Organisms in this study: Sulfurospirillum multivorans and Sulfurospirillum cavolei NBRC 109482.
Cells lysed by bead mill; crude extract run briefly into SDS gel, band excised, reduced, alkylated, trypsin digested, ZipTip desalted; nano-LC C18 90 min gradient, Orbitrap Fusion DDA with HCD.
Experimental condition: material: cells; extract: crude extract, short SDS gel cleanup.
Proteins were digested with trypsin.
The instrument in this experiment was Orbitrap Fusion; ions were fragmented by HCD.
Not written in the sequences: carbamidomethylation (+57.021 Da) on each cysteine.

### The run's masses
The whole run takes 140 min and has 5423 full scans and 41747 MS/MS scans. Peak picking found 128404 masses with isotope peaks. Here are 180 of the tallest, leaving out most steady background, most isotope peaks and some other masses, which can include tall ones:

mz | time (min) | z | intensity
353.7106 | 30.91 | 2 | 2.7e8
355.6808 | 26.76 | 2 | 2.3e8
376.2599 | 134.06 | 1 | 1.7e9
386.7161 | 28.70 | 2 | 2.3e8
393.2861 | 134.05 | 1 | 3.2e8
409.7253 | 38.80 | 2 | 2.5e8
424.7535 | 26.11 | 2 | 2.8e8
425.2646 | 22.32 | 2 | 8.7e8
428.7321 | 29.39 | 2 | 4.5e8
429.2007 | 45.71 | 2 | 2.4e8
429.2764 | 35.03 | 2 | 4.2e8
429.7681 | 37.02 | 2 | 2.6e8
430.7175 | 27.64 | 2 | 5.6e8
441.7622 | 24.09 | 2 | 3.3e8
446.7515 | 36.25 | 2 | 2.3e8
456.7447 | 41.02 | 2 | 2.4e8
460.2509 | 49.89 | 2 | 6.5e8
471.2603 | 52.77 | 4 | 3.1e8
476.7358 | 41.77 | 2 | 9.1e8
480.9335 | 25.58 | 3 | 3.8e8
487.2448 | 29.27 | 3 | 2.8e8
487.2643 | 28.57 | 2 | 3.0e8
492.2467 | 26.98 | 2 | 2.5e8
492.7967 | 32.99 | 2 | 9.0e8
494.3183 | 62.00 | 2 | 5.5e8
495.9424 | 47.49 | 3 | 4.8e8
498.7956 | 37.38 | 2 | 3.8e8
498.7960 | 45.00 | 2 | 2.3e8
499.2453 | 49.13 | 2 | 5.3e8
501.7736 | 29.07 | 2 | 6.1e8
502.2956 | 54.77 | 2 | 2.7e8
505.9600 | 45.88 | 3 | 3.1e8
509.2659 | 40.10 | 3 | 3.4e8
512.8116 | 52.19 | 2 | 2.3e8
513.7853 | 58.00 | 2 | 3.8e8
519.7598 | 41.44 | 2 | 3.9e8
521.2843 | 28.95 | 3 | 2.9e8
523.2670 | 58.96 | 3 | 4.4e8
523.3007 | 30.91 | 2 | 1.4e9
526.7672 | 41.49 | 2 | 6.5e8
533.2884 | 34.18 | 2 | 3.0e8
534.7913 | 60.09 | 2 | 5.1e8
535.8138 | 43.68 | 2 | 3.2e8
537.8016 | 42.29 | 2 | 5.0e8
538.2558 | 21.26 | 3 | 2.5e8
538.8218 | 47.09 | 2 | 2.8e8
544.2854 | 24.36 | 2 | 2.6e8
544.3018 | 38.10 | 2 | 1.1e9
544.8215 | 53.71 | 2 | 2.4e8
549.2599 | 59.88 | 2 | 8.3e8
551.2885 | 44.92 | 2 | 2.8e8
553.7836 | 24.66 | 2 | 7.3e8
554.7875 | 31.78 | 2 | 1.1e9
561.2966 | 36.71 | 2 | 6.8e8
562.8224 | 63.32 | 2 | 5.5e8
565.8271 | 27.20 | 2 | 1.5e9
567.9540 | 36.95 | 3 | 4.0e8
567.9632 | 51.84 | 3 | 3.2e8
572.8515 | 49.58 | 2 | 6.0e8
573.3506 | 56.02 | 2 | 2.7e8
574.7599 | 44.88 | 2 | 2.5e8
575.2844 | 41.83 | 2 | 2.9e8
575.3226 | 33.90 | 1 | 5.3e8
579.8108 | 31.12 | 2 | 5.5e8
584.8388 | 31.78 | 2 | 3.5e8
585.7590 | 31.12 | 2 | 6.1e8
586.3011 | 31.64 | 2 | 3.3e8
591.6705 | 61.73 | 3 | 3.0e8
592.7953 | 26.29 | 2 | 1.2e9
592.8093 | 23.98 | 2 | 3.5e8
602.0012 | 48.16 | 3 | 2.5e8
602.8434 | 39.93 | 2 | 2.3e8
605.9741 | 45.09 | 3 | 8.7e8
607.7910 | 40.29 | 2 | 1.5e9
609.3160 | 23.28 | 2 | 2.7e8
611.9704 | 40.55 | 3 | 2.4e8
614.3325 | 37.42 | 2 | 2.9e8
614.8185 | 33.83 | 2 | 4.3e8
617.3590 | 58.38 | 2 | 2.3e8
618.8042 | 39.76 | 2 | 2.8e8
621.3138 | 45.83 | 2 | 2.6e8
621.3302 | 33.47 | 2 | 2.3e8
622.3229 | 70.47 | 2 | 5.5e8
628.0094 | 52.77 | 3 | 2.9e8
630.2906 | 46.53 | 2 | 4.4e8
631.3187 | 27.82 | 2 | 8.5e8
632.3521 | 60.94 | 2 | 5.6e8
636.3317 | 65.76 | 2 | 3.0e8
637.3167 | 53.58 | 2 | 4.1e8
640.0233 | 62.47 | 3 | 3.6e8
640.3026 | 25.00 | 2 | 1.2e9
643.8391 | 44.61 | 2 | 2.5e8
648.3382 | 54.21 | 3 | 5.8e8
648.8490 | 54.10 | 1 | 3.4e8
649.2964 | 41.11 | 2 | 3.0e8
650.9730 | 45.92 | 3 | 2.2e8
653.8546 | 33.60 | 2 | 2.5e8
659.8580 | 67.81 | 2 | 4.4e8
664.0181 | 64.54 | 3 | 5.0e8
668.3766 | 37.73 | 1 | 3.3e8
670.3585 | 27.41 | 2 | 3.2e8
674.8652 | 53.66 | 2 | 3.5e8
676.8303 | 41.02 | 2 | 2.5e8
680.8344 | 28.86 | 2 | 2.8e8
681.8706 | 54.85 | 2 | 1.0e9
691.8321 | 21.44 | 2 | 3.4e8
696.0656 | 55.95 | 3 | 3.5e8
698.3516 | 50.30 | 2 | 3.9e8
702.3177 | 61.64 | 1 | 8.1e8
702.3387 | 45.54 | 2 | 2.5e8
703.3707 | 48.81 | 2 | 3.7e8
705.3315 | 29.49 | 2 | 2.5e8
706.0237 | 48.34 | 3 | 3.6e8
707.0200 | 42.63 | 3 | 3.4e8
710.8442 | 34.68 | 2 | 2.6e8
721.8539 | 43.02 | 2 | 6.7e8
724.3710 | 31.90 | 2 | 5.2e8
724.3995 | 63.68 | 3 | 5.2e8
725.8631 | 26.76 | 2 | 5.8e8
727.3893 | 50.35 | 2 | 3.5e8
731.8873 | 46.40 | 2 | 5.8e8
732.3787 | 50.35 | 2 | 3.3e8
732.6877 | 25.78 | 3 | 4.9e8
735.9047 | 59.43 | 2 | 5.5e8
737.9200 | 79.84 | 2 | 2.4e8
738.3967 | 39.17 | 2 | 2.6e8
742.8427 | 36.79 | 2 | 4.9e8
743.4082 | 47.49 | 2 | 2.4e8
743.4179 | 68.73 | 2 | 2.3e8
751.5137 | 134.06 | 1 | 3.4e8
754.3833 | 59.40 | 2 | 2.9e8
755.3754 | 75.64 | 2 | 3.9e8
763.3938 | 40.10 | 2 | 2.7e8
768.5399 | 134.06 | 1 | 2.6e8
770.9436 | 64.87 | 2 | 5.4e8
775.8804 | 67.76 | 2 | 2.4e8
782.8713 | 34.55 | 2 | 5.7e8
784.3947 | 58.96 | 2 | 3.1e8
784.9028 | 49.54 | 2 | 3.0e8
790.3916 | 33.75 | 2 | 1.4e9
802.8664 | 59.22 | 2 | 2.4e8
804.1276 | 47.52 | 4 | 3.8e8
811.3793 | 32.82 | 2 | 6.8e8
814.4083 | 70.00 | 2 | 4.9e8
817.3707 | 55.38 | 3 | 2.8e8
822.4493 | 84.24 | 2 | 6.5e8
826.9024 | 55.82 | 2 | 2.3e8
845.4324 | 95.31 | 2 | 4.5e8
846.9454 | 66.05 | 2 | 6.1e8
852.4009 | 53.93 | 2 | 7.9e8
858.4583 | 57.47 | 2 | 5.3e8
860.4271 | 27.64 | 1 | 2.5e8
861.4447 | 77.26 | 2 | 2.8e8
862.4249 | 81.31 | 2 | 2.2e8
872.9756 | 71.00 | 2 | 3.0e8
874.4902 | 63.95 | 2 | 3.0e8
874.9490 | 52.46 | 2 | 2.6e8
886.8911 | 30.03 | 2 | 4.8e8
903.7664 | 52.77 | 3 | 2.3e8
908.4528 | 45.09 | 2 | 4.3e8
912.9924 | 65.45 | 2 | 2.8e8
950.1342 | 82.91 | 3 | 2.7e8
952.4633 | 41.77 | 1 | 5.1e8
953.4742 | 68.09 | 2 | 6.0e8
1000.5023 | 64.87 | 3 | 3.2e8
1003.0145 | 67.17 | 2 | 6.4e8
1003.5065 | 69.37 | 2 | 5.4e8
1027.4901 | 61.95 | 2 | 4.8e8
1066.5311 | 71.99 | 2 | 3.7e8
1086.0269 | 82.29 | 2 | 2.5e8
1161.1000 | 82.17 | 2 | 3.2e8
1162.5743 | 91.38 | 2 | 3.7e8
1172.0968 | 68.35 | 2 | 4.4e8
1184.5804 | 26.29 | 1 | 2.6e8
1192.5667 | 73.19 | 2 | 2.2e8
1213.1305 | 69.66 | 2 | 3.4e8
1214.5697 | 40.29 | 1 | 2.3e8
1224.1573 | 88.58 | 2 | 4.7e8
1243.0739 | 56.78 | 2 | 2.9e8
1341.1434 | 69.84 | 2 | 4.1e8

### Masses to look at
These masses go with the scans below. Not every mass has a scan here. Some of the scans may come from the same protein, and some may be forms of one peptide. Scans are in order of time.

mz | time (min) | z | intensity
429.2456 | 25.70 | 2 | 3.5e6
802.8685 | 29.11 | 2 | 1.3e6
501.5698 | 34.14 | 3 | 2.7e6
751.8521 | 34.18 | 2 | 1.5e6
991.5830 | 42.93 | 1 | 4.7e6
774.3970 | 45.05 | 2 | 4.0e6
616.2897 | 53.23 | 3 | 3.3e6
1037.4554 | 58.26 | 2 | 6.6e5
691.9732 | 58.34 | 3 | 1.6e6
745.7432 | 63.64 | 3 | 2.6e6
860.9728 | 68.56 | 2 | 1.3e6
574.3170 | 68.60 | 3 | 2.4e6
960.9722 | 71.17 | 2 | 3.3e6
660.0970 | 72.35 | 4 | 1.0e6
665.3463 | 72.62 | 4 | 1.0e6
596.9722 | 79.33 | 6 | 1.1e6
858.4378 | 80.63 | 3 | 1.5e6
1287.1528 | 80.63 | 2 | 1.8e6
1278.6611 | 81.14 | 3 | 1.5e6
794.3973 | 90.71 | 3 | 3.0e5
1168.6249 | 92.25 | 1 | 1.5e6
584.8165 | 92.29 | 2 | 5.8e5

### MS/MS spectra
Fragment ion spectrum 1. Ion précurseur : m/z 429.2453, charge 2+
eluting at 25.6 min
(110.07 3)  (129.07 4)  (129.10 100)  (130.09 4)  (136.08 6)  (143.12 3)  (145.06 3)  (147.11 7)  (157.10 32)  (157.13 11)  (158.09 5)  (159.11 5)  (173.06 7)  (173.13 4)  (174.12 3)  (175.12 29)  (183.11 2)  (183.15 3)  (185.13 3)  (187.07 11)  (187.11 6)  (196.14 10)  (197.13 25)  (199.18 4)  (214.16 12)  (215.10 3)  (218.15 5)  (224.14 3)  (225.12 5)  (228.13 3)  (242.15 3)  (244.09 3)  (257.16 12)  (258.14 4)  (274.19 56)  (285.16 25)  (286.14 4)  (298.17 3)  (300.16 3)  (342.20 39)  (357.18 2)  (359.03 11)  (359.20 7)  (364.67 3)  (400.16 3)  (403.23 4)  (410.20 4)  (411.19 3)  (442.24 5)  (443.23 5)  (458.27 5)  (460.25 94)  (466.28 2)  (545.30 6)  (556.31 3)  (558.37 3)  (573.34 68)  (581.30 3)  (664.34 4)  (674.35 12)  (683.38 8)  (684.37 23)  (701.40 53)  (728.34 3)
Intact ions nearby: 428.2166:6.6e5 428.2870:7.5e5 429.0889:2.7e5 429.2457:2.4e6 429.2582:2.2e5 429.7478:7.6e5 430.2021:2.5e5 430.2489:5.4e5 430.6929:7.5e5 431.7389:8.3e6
Call: GVQIGEVR, high
Interpreted peaks: 175.12 y1 +R, 274.19 y2 +V, 403.23 y3 +E, 460.25 y4 +G, 573.34 y5 +I, 701.40 y6 +Q, 157.10 b2 +GV, 285.16 b3 +Q, 158.09 y1-NH3, 442.24 y4-H2O, 443.23 y4-NH3, 556.31 y5-NH3, 684.37 y6-NH3, 342.20 y6-H2O²⁺, 129.10 a2, 257.16 a3, 187.07 internal GE, 214.16 internal QI-CO, 228.13 internal VQ, 242.15 internal QI, 286.14 internal GEV, 300.16 internal IGE

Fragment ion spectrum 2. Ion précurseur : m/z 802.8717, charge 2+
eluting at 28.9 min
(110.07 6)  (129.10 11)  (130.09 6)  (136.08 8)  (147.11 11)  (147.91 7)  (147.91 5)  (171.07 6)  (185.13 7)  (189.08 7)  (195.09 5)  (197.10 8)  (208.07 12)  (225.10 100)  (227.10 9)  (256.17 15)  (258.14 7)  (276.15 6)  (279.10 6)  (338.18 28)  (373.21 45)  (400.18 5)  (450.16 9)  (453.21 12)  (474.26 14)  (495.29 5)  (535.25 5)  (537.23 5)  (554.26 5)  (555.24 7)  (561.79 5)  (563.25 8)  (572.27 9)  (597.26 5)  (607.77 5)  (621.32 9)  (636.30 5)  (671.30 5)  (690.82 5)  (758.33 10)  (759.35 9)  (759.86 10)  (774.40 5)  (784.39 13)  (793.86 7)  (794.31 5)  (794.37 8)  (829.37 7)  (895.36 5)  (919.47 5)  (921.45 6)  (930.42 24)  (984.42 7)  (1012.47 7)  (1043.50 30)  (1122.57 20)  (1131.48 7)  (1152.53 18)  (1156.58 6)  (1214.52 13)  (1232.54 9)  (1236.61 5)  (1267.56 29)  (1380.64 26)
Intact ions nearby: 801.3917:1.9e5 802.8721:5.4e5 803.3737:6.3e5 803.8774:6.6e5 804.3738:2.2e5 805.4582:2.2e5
Call: SHIDGSSHYFTPEK, high
Interpreted peaks: 147.11 y1 +K, 276.15 y2 +E, 373.21 y3 +P, 474.26 y4 +T, 621.32 y5 +F, 784.39 y6 +Y, 921.45 y7 +H, 1152.53 y10 +GSS, 1267.56 y11 +D, 1380.64 y12 +I, 690.82 y12²⁺, 759.35 y13²⁺ +H, 225.10 b2 +SH, 338.18 b3 +I, 453.21 b4 +D, 597.26 b6 +GS, 984.42 b9 +SHY, 1131.48 b10 +F, 1232.54 b11 +T, 129.10 y1-H2O, 130.09 y1-NH3, 258.14 y2-H2O, 1214.52 b11-H2O, 607.77 b11-H2O²⁺, 197.10 a2, 793.86 parent-H2O²⁺, 227.10 internal PE, 110.07 imm H, 136.08 imm Y, 759.86 y13²⁺+i, 794.37 parent-H2O²⁺+i

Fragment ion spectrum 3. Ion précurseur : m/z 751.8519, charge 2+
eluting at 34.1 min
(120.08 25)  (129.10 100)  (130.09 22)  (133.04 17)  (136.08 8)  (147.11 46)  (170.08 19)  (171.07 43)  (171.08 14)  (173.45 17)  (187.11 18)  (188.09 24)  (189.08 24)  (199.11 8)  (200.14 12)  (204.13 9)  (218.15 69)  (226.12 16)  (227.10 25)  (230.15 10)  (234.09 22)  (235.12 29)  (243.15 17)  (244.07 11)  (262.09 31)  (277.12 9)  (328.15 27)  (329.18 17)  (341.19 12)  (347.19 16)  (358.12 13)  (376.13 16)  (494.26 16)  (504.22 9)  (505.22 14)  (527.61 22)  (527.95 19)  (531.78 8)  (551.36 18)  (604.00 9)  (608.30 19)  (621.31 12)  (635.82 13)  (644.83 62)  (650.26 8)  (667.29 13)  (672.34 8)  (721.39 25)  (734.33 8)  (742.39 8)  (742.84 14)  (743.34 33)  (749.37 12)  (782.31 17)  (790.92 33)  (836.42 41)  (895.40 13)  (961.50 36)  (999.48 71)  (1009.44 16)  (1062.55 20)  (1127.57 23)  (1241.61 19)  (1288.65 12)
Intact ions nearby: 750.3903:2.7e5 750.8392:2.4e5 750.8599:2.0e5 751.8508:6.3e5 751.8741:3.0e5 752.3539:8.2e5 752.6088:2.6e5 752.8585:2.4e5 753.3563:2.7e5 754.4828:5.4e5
Call: CTNKYDLNFEAK, high
Interpreted peaks: 147.11 y1 +K, 218.15 y2 +A, 347.19 y3 +E, 494.26 y4 +F, 608.30 y5 +N, 721.39 y6 +L, 836.42 y7 +D, 999.48 y8 +Y, 1127.57 y9 +K, 1241.61 y10 +N, 621.31 y10²⁺, 262.09 b2 +CT, 376.13 b3 +N, 504.22 b4 +K, 667.29 b5 +Y, 782.31 b6 +D, 895.40 b7 +L, 1009.44 b8 +N, 505.22 b8²⁺, 129.10 y1-H2O, 130.09 y1-NH3, 200.14 y2-H2O, 329.18 y3-H2O, 244.07 b2-H2O, 358.12 b3-H2O, 650.26 b5-NH3, 133.04 a1, 234.09 a2, 742.84 parent-H2O²⁺, 743.34 parent-NH3²⁺, 243.15 internal NK, 277.12 internal FE, 120.08 imm F, 136.08 imm Y

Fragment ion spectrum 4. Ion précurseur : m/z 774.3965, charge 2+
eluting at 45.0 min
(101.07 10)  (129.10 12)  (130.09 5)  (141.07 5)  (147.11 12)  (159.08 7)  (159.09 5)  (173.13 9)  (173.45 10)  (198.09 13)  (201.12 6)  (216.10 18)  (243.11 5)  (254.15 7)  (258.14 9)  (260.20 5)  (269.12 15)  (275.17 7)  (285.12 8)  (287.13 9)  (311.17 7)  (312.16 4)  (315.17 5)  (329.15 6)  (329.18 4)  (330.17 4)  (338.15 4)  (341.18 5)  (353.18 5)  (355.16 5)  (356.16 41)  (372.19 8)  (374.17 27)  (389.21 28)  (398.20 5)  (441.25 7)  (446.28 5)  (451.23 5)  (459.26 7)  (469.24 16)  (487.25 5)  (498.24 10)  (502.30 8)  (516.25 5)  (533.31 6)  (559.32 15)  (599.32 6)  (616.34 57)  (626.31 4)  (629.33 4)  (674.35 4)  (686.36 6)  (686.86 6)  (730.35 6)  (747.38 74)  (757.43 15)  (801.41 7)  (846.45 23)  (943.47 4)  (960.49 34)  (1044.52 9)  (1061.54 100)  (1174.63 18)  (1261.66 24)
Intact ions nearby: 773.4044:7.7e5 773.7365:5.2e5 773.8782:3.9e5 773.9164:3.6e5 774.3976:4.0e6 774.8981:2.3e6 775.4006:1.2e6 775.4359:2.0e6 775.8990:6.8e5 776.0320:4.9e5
Call: ASQSITNVMGGLNQK, high
Interpreted peaks: 147.11 y1 +K, 275.17 y2 +Q, 389.21 y3 +N, 502.30 y4 +L, 559.32 y5 +G, 616.34 y6 +G, 747.38 y7 +M, 846.45 y8 +V, 960.49 y9 +N, 1061.54 y10 +T, 1174.63 y11 +I, 1261.66 y12 +S, 159.08 b2 +AS, 287.13 b3 +Q, 374.17 b4 +S, 487.25 b5 +I, 801.41 b8 +TNV, 129.10 y1-H2O, 130.09 y1-NH3, 258.14 y2-NH3, 372.19 y3-NH3, 599.32 y6-NH3, 730.35 y7-NH3, 943.47 y9-NH3, 1044.52 y10-NH3, 686.36 y13-H2O²⁺, 141.07 b2-H2O, 269.12 b3-H2O, 356.16 b4-H2O, 469.24 b5-H2O, 459.26 a5, 173.13 internal SI-CO, 198.09 internal SQ-H2O, 201.12 internal SI, 216.10 internal SQ, 243.11 internal NQ, 311.17 internal QSI-H2O, 315.17 internal TNV, 329.18 internal QSI, 101.07 imm Q, 686.86 y13-H2O²⁺+i

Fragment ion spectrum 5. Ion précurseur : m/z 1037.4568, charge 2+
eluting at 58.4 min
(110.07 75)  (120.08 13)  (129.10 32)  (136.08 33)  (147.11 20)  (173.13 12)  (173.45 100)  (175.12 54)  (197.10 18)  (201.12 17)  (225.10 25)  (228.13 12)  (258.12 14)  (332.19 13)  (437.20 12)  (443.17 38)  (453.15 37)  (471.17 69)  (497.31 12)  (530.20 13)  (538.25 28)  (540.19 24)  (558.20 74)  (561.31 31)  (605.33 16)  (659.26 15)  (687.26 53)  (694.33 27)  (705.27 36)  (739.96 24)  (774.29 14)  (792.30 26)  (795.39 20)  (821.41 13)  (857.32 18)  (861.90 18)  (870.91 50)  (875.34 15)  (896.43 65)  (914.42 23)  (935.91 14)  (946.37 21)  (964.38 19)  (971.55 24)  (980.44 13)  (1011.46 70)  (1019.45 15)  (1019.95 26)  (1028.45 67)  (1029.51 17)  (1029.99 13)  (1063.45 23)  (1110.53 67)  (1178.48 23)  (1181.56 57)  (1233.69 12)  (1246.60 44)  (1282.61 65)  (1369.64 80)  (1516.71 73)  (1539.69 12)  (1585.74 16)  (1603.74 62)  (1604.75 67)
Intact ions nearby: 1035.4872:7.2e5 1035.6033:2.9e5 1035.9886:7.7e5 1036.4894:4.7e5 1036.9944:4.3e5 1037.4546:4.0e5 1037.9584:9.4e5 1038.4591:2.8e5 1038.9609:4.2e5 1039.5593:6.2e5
Call: DMSHSFSTAVDTTGVTMMR, high
Interpreted peaks: 175.12 y1 +R, 437.20 y3 +MM, 538.25 y4 +T, 694.33 y6 +GV, 795.39 y7 +T, 896.43 y8 +T, 1011.46 y9 +D, 1110.53 y10 +V, 1181.56 y11 +A, 1282.61 y12 +T, 1369.64 y13 +S, 1516.71 y14 +F, 1603.74 y15 +S, 870.91 y16²⁺ +H, 914.42 y17²⁺ +S, 471.17 b4, 558.20 b5 +S, 705.27 b6 +F, 792.30 b7 +S, 964.38 b9 +TA, 1063.45 b10 +V, 1178.48 b11 +D, 1585.74 y15-H2O, 861.90 y16-H2O²⁺, 453.15 b4-H2O, 540.19 b5-H2O, 687.26 b6-H2O, 774.29 b7-H2O, 875.34 b8-H2O, 946.37 b9-H2O, 443.17 a4, 530.20 a5, 1028.45 parent-H2O²⁺, 173.13 internal VT-CO, 197.10 internal SH-CO, 201.12 internal VT, 225.10 internal SH, 110.07 imm H, 120.08 imm F, 1604.75 y15+i

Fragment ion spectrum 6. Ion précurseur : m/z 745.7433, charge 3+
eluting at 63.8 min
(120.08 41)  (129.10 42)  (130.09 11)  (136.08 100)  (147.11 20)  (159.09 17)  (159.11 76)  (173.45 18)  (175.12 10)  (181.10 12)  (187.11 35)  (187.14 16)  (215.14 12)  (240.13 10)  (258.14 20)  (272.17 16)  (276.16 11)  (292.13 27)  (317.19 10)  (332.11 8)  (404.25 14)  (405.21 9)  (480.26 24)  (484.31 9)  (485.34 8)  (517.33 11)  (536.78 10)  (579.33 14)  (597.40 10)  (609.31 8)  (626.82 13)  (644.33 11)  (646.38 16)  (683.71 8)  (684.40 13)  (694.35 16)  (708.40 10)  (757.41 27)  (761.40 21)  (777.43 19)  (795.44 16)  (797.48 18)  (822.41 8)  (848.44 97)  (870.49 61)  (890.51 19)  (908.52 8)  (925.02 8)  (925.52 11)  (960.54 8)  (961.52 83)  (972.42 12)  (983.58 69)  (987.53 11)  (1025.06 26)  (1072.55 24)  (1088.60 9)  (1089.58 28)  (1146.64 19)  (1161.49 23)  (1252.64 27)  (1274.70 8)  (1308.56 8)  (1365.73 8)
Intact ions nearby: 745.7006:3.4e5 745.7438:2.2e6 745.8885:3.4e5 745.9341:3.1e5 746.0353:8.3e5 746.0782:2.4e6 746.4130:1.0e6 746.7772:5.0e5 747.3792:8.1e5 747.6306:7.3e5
Call: SVAEKELLLYQLSDELKEK, high
Interpreted peaks: 147.11 y1 +K, 276.16 y2 +E, 404.25 y3 +K, 517.33 y4 +L, 646.38 y5 +E, 761.40 y6 +D, 848.44 y7 +S, 961.52 y8 +L, 1089.58 y9 +Q, 1252.64 y10 +Y, 626.82 y10²⁺, 1365.73 y11 +L, 925.02 y15²⁺, 1025.06 y17²⁺ +AE, 683.71 y17³⁺, 187.11 b2 +SV, 258.14 b3 +A, 644.33 b6 +EKE, 757.41 b7 +L, 870.49 b8 +L, 983.58 b9 +L, 1146.64 b10 +Y, 1274.70 b11 +Q, 129.10 y1-H2O, 130.09 y1-NH3, 1072.55 y9-NH3, 536.78 y9-NH3²⁺, 240.13 b3-H2O, 159.11 a2, 292.13 internal YQ, 332.11 internal SDE, 405.21 internal LYQ, 484.31 internal KELL, 136.08 imm Y, 925.52 y15²⁺+i

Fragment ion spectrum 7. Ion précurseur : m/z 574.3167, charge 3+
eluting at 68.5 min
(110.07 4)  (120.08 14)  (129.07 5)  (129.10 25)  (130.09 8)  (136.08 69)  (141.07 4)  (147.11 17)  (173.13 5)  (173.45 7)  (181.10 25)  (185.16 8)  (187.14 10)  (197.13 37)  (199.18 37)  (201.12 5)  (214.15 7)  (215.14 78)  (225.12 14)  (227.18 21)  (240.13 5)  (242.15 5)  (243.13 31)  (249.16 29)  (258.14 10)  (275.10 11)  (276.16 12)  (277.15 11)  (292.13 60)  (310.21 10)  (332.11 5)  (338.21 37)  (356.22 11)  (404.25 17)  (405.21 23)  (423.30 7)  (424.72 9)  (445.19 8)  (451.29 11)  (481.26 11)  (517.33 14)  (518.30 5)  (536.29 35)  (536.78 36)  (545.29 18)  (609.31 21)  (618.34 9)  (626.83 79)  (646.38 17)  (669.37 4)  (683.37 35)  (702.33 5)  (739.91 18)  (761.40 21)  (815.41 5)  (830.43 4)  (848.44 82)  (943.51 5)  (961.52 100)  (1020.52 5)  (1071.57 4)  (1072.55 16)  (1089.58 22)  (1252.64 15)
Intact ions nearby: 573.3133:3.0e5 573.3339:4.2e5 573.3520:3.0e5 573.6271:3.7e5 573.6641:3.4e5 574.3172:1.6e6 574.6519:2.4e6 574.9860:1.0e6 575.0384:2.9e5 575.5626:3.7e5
Relative to scan 6, this peptide measures about 514.28 Da lighter. Recurring here: scan 6's y4, y5, y6, y7, y8, y9, y10 and y10²⁺. Shifted by that mass: that scan's b7 to 243.13 (b2 here), b8 to 356.22 (b3 here).
Call: ELLLYQLSDELKEK, high
Interpreted peaks: 147.11 y1 +K, 276.16 y2 +E, 404.25 y3 +K, 517.33 y4 +L, 646.38 y5 +E, 761.40 y6 +D, 848.44 y7 +S, 424.72 y7²⁺, 961.52 y8 +L, 481.26 y8²⁺, 1089.58 y9 +Q, 545.29 y9²⁺, 1252.64 y10 +Y, 626.83 y10²⁺, 683.37 y11²⁺ +L, 739.91 y12²⁺ +L, 243.13 b2 +EL, 356.22 b3 +L, 129.10 y1-H2O, 130.09 y1-NH3, 258.14 y2-H2O, 830.43 y7-H2O, 1071.57 y9-H2O, 1072.55 y9-NH3, 536.29 y9-H2O²⁺, 536.78 y9-NH3²⁺, 225.12 b2-H2O, 338.21 b3-H2O, 451.29 b4-H2O, 943.51 b8-NH3, 215.14 a2, 173.13 internal LS-CO, 199.18 internal LL-CO, 201.12 internal LS, 214.15 internal QL-CO, 227.18 internal LL, 242.15 internal QL, 249.16 internal LY-CO, 277.15 internal LY, 292.13 internal YQ, 332.11 internal SDE, 405.21 internal LYQ, 445.19 internal LSDE, 518.30 internal LLYQ, 136.08 imm Y

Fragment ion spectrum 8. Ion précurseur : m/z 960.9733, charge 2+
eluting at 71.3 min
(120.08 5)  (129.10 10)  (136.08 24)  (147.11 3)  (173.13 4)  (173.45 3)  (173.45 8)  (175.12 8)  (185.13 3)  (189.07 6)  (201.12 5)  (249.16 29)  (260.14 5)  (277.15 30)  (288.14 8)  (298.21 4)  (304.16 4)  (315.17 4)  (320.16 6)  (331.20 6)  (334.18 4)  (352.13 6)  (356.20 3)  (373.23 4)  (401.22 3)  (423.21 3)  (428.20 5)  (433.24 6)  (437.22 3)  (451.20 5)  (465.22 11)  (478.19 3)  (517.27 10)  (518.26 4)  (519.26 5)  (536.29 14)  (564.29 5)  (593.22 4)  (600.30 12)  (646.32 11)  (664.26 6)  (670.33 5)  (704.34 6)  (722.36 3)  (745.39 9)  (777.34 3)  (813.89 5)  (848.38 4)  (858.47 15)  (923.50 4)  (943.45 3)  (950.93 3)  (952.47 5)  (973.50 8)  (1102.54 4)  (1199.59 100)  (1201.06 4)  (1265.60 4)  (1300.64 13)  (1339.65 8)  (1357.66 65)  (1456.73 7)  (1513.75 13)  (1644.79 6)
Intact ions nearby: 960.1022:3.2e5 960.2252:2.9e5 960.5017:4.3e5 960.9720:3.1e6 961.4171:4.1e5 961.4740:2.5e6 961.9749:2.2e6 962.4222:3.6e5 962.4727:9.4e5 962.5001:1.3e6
Call: YLMGVGTPEDLVENVER, high
Interpreted peaks: 175.12 y1 +R, 304.16 y2 +E, 517.27 y4 +NV, 646.32 y5 +E, 745.39 y6 +V, 858.47 y7 +L, 973.50 y8 +D, 1102.54 y9 +E, 1199.59 y10 +P, 600.30 y10²⁺, 1300.64 y11 +T, 1357.66 y12 +G, 1456.73 y13 +V, 1513.75 y14 +G, 1644.79 y15 +M, 277.15 b2 +YL, 465.22 b4 +MG, 564.29 b5 +V, 722.36 b7 +GT, 1339.65 y12-H2O, 670.33 y12-H2O²⁺, 813.89 y15-H2O²⁺, 704.34 b7-H2O, 249.16 a2, 437.22 a4, 536.29 a5, 189.07 internal MG, 288.14 internal MGV, 315.17 internal GVGT, 401.22 internal LMGV, 136.08 imm Y

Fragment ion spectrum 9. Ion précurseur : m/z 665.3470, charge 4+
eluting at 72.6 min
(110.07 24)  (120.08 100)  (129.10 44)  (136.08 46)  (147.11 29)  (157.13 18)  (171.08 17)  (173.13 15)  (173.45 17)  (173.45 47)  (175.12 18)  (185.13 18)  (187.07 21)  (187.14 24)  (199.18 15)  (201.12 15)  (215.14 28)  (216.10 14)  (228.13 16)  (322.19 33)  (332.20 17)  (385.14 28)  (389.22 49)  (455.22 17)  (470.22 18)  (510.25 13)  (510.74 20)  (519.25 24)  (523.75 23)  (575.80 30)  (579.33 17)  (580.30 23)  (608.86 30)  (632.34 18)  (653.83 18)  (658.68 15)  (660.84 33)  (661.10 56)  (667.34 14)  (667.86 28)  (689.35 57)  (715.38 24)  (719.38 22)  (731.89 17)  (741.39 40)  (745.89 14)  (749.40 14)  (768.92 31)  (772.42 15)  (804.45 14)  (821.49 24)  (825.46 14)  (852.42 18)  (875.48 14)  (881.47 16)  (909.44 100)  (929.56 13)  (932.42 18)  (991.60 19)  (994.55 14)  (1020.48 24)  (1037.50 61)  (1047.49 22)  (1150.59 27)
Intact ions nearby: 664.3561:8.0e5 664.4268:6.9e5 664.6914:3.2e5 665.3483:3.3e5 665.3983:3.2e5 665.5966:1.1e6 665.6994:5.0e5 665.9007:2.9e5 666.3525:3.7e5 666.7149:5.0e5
Call: QSEGIGLHQNIFAIIQGGTDKEFR, high
Interpreted peaks: 175.12 y1 +R, 322.19 y2 +F, 579.33 y4 +KE, 852.42 y7 +GTD, 909.44 y8 +G, 455.22 y8²⁺, 1037.50 y9 +Q, 519.25 y9²⁺, 1150.59 y10 +I, 575.80 y10²⁺, 632.34 y11²⁺ +I, 667.86 y12²⁺ +A, 741.39 y13²⁺ +F, 658.68 y17³⁺, 715.38 y19³⁺ +GL, 216.10 b2 +QS, 1020.48 y9-NH3, 510.25 y9-H2O²⁺, 510.74 y9-NH3²⁺, 385.14 b4-NH3, 667.34 b7-H2O, 1047.49 b10-NH3, 523.75 b10-H2O²⁺, 580.30 b11-H2O²⁺, 653.83 b12-H2O²⁺, 689.35 b13-H2O²⁺, 745.89 b14-H2O²⁺, 660.84 parent-H2O⁴⁺, 661.10 parent-NH3⁴⁺, 157.13 internal AI-CO, 185.13 internal AI, 187.07 internal EG, 228.13 internal NI, 332.20 internal IFA, 110.07 imm H, 120.08 imm F

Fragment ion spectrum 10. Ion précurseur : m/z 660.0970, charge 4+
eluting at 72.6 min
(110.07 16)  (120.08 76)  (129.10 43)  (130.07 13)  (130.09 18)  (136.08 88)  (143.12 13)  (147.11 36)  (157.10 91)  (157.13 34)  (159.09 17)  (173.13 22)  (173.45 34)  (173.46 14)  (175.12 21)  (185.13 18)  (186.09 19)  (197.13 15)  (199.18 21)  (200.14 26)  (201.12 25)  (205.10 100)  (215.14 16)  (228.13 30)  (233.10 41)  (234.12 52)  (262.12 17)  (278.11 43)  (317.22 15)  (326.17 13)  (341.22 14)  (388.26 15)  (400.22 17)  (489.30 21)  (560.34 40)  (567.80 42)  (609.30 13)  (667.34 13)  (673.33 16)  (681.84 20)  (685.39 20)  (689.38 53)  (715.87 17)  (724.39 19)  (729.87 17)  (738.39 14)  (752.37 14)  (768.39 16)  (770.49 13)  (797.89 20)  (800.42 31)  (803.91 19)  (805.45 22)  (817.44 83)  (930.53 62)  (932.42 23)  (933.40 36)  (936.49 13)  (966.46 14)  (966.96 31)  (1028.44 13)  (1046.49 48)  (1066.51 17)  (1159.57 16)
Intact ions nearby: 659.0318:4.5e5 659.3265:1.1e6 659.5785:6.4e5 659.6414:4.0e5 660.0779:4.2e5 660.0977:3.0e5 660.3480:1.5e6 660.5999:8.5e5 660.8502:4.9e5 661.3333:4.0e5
Call: TMANIEAHNKEINQLLQEATAAVK, fairly high
Interpreted peaks: 147.11 y1 +K, 317.22 y3 +AV, 388.26 y4 +A, 489.30 y5 +T, 560.34 y6 +A, 689.38 y7 +E, 817.44 y8 +Q, 930.53 y9 +L, 233.10 b2 +TM, 797.89 b14²⁺, 129.10 y1-H2O, 130.09 y1-NH3, 800.42 y8-NH3, 400.22 y8-H2O²⁺, 205.10 a2, 110.07 imm H

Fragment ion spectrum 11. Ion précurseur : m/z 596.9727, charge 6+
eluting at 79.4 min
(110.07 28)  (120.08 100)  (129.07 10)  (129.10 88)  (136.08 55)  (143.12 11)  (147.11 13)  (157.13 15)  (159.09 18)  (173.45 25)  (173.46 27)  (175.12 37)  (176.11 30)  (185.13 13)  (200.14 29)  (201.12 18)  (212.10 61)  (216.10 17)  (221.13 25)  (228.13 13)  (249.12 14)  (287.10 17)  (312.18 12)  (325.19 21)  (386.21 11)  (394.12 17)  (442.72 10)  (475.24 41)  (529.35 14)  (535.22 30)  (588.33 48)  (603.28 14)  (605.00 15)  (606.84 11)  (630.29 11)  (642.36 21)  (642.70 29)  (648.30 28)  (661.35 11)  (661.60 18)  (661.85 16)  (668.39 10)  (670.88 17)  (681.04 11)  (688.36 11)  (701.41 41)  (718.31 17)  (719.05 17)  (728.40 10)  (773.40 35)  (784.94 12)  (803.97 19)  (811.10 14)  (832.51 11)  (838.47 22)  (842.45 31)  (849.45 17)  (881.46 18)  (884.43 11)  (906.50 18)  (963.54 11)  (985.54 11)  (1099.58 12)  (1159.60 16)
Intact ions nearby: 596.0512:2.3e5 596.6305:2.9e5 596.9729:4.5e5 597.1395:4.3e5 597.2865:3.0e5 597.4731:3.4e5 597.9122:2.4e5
Call: FTDGNLATNPNIYDDIKDLDKLNFHLIYHR isolated at M+1, high
Interpreted peaks: 175.12 y1 +R, 312.18 y2 +H, 475.24 y3 +Y, 588.33 y4 +I, 701.41 y5 +L, 838.47 y6 +H, 985.54 y7 +F, 1099.58 y8 +N, 606.84 y9²⁺ +L, 670.88 y10²⁺ +K, 728.40 y11²⁺ +D, 784.94 y12²⁺ +L, 842.45 y13²⁺ +D, 906.50 y14²⁺ +K, 642.36 y15³⁺ +I, 719.05 y17³⁺ +DD, 1159.60 y18²⁺ +Y, 773.40 y18³⁺, 811.10 y19³⁺ +I, 881.46 y21³⁺ +PN, 249.12 b2 +FT, 535.22 b5 +DGN, 648.30 b6 +L, 630.29 b6-H2O, 221.13 a2, 157.13 internal LA-CO, 185.13 internal LA, 200.14 internal NL-CO, 212.10 internal NP, 216.10 internal TN, 228.13 internal NL, 287.10 internal DGN, 325.19 internal PNI, 394.12 internal YDD, 603.28 internal PNIYD, 718.31 internal PNIYDD, 110.07 imm H, 120.08 imm F, 136.08 imm Y, 642.70 y15³⁺+i

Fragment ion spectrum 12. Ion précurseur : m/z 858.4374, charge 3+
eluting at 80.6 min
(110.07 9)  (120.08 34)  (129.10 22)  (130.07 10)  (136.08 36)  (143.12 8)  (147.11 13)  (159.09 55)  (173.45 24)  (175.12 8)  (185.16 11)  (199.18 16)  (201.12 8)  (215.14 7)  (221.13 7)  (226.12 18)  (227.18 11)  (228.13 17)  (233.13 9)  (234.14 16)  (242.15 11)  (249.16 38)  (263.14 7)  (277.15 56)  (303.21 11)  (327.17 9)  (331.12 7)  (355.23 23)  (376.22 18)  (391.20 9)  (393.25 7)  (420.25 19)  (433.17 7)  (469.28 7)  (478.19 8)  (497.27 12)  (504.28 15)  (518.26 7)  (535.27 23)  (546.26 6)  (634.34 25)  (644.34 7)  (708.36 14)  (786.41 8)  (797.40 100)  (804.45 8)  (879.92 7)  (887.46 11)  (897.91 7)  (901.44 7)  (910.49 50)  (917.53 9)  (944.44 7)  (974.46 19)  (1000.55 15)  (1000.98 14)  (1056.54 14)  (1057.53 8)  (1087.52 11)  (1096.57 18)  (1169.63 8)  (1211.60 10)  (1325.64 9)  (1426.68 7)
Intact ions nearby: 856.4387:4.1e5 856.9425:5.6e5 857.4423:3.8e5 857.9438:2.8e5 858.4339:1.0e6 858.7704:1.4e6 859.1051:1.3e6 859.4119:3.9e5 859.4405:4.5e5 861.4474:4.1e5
Call: IYVQPQTGIFTNDWIYVDSVSK, high
Interpreted peaks: 147.11 y1 +K, 234.14 y2 +S, 420.25 y4 +SV, 535.27 y5 +D, 634.34 y6 +V, 797.40 y7 +Y, 910.49 y8 +I, 1096.57 y9 +W, 1211.60 y10 +D, 1325.64 y11 +N, 1426.68 y12 +T, 277.15 b2 +IY, 376.22 b3 +V, 504.28 b4 +Q, 887.46 b8, 1000.55 b9 +I, 129.10 y1-H2O, 249.16 a2, 226.12 internal QP, 228.13 internal VQ, 263.14 internal YV, 327.17 internal PQT, 331.12 internal TND, 391.20 internal YVQ, 478.19 internal FTND, 497.27 internal PQTGI, 644.34 internal PQTGIF, 120.08 imm F, 136.08 imm Y, 159.09 imm W

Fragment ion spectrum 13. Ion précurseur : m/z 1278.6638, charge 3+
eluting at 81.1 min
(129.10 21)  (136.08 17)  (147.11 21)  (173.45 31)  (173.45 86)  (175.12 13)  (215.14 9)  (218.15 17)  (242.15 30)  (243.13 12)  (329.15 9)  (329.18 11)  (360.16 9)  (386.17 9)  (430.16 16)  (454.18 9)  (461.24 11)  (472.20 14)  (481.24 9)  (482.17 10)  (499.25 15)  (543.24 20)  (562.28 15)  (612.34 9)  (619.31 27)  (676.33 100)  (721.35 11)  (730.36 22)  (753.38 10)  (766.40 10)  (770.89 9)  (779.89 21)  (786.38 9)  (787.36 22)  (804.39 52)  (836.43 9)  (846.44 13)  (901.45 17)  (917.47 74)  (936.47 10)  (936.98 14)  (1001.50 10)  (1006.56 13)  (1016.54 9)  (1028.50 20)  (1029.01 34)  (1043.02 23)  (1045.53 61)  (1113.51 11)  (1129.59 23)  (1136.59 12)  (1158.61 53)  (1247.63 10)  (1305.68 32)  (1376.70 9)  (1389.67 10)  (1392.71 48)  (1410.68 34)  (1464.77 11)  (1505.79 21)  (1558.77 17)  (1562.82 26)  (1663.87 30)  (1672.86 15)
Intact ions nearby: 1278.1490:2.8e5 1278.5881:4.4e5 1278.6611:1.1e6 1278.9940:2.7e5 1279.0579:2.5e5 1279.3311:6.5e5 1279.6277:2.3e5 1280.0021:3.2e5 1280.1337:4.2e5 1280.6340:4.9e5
Call: IQDDAPIKENTYAVIEAQGITGLSFIQLQGGTNEAK isolated at M+1, high
Interpreted peaks: 147.11 y1 +K, 218.15 y2 +A, 461.24 y4 +NE, 562.28 y5 +T, 619.31 y6 +G, 676.33 y7 +G, 804.39 y8 +Q, 917.47 y9 +L, 1045.53 y10 +Q, 1158.61 y11 +I, 1305.68 y12 +F, 1392.71 y13 +S, 1505.79 y14 +L, 1562.82 y15 +G, 1663.87 y16 +T, 242.15 b2 +IQ, 472.20 b4 +DD, 543.24 b5 +A, 753.38 b7 +PI, 730.36 b13²⁺, 1558.77 b14 +V, 779.89 b14²⁺, 836.43 b15²⁺ +I, 936.47 b17²⁺ +EA, 1029.01 b19²⁺ +QG, 129.10 y1-H2O, 786.38 y8-H2O, 787.36 y8-NH3, 1028.50 y10-NH3, 1129.59 y22-NH3²⁺, 721.35 b13-H2O²⁺, 770.89 b14-H2O²⁺, 329.18 a3, 215.14 internal IT, 243.13 internal IE, 329.15 internal EAQ, 386.17 internal EAQG, 430.16 internal QDDA, 136.08 imm Y, 936.98 b17²⁺+i

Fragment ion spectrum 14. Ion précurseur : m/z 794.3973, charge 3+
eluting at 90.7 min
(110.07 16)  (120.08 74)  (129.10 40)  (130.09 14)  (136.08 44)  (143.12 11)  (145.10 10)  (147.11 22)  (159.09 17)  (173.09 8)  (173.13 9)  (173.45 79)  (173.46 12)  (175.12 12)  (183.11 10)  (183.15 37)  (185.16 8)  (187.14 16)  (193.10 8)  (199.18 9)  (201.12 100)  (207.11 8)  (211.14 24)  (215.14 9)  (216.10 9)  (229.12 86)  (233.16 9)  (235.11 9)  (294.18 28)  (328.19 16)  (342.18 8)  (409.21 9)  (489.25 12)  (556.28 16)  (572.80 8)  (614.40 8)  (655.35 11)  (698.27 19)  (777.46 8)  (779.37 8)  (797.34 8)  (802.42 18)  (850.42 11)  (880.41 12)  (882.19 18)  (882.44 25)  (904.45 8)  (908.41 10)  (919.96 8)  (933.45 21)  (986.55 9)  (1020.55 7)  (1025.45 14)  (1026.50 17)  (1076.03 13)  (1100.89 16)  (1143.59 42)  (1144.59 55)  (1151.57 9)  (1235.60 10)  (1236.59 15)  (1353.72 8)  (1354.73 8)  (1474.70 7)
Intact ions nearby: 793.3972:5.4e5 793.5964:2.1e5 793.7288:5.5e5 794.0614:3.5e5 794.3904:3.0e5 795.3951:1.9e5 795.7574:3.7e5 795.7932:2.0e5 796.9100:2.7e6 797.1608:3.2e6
Call: DLVTNNAHCPIPIMFVFDFK isolated at M+3, fairly high
Interpreted peaks: 147.11 y1 +K, 294.18 y2 +F, 409.21 y3 +D, 556.28 y4 +F, 655.35 y5 +V, 802.42 y6 +F, 933.45 y7 +M, 1143.59 y9 +PI, 1353.72 y11 +PI, 229.12 b2 +DL, 328.19 b3 +V, 1025.45 b9, 129.10 y1-H2O, 130.09 y1-NH3, 201.12 a2, 183.15 internal PI-CO, 211.14 internal PI, 216.10 internal TN, 342.18 internal PIM, 489.25 internal PIMF, 110.07 imm H, 120.08 imm F, 1144.59 y9+i, 1354.73 y11+i

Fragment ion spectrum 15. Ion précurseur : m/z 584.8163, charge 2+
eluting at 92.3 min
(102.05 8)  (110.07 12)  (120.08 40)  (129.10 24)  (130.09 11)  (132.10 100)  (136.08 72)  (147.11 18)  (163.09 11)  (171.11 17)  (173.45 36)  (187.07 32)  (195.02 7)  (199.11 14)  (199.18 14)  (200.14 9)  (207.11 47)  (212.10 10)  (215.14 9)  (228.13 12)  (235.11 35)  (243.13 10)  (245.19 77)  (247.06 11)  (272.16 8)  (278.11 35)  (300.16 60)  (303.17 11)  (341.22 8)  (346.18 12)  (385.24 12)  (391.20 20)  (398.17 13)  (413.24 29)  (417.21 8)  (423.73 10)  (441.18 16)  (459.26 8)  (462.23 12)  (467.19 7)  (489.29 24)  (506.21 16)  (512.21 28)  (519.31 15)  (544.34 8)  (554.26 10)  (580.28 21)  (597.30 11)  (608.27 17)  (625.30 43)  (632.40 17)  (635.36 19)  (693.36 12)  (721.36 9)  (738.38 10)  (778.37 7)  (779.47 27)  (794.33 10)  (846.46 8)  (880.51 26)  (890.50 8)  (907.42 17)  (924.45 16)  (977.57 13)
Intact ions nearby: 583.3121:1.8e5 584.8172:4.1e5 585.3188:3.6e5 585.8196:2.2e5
Call: AYYNILGELI, high
Interpreted peaks: 132.10 y1 +I, 245.19 y2 +L, 544.34 y5 +LGE, 235.11 b2 +AY, 398.17 b3 +Y, 512.21 b4 +N, 625.30 b5 +I, 738.38 b6 +L, 924.45 b8 +GE, 413.24 y4-H2O, 608.27 b5-NH3, 721.36 b6-NH3, 778.37 b7-NH3, 907.42 b8-NH3, 207.11 a2, 597.30 a5, 171.11 internal LG, 187.07 internal GE, 200.14 internal NI-CO, 215.14 internal EL-CO, 228.13 internal NI, 243.13 internal EL, 278.11 internal YN, 300.16 internal LGE, 341.22 internal NIL, 391.20 internal YNI, 441.18 internal YYN, 554.26 internal YYNI, 102.05 imm E, 136.08 imm Y

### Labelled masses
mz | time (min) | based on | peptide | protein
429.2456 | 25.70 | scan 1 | GVQIGEVR | Phospholipid ABC transporter, periplasmic substrate-binding protein MlaD (A0AA86AJ12)
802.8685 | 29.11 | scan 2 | SHIDGSSHYFTPEK | tgt
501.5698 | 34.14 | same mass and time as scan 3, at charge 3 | CTNKYDLNFEAK | DarT domain-containing protein (A0AA86DYZ0)
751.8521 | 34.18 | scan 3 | CTNKYDLNFEAK | DarT domain-containing protein (A0AA86DYZ0)
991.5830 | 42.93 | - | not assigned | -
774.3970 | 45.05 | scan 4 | ASQSITNVMGGLNQK | Phospholipid ABC transporter, periplasmic substrate-binding protein MlaD (A0AA86AJ12)
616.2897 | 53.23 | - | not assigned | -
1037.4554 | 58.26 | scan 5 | DMSHSFSTAVDTTGVTMMR | Phospholipid ABC transporter, periplasmic substrate-binding protein MlaD (A0AA86AJ12)
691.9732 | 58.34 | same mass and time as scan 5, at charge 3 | DMSHSFSTAVDTTGVTMMR | Phospholipid ABC transporter, periplasmic substrate-binding protein MlaD (A0AA86AJ12)
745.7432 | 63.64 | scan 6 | SVAEKELLLYQLSDELKEK | DarT domain-containing protein (A0AA86DYZ0)
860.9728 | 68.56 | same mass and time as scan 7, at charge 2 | ELLLYQLSDELKEK | DarT domain-containing protein (A0AA86DYZ0)
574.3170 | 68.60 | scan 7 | ELLLYQLSDELKEK | DarT domain-containing protein (A0AA86DYZ0)
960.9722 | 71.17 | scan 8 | YLMGVGTPEDLVENVER | tgt
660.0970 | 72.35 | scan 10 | TMANIEAHNKEINQLLQEATAAVK | Phospholipid ABC transporter, periplasmic substrate-binding protein MlaD (A0AA86AJ12)
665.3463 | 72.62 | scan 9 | QSEGIGLHQNIFAIIQGGTDKEFR | tgt
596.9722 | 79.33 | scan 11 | FTDGNLATNPNIYDDIKDLDKLNFHLIYHR isolated at M+1 | DarT domain-containing protein (A0AA86DYZ0)
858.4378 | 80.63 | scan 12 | IYVQPQTGIFTNDWIYVDSVSK | DarT domain-containing protein (A0AA86DYZ0)
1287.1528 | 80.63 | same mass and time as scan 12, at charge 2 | IYVQPQTGIFTNDWIYVDSVSK | DarT domain-containing protein (A0AA86DYZ0)
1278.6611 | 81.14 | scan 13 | IQDDAPIKENTYAVIEAQGITGLSFIQLQGGTNEAK isolated at M+1 | Phospholipid ABC transporter, periplasmic substrate-binding protein MlaD (A0AA86AJ12)
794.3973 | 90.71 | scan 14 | DLVTNNAHCPIPIMFVFDFK isolated at M+3 | DarT domain-containing protein (A0AA86DYZ0)
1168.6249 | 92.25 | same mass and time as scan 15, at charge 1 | AYYNILGELI | DarT domain-containing protein (A0AA86DYZ0)
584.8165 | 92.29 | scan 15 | AYYNILGELI | DarT domain-containing protein (A0AA86DYZ0)

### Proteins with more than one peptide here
- Scans 1, 4, 5, 10 and 13: 5 peptides of Phospholipid ABC transporter, periplasmic substrate-binding protein MlaD (SMUL_0157, A0AA86AJ12). These scans cover residues 61-68, 86-121, 192-215, 219-237 and 242-256 of its 317 residues.
- Scans 2, 8 and 9: 3 peptides of Queuine tRNA-ribosyltransferase (tgt, A0AA86DZW0). These scans cover residues 114-127, 178-201 and 248-264 of its 373 residues.
- Scans 3, 6, 7, 11, 12, 14 and 15: 7 peptides of DarT domain-containing protein (SMUL_2551, A0AA86DYZ0). These scans cover residues 101-120, 130-159, 197-215, 220-241, 259-270 and 316-325 of its 325 residues.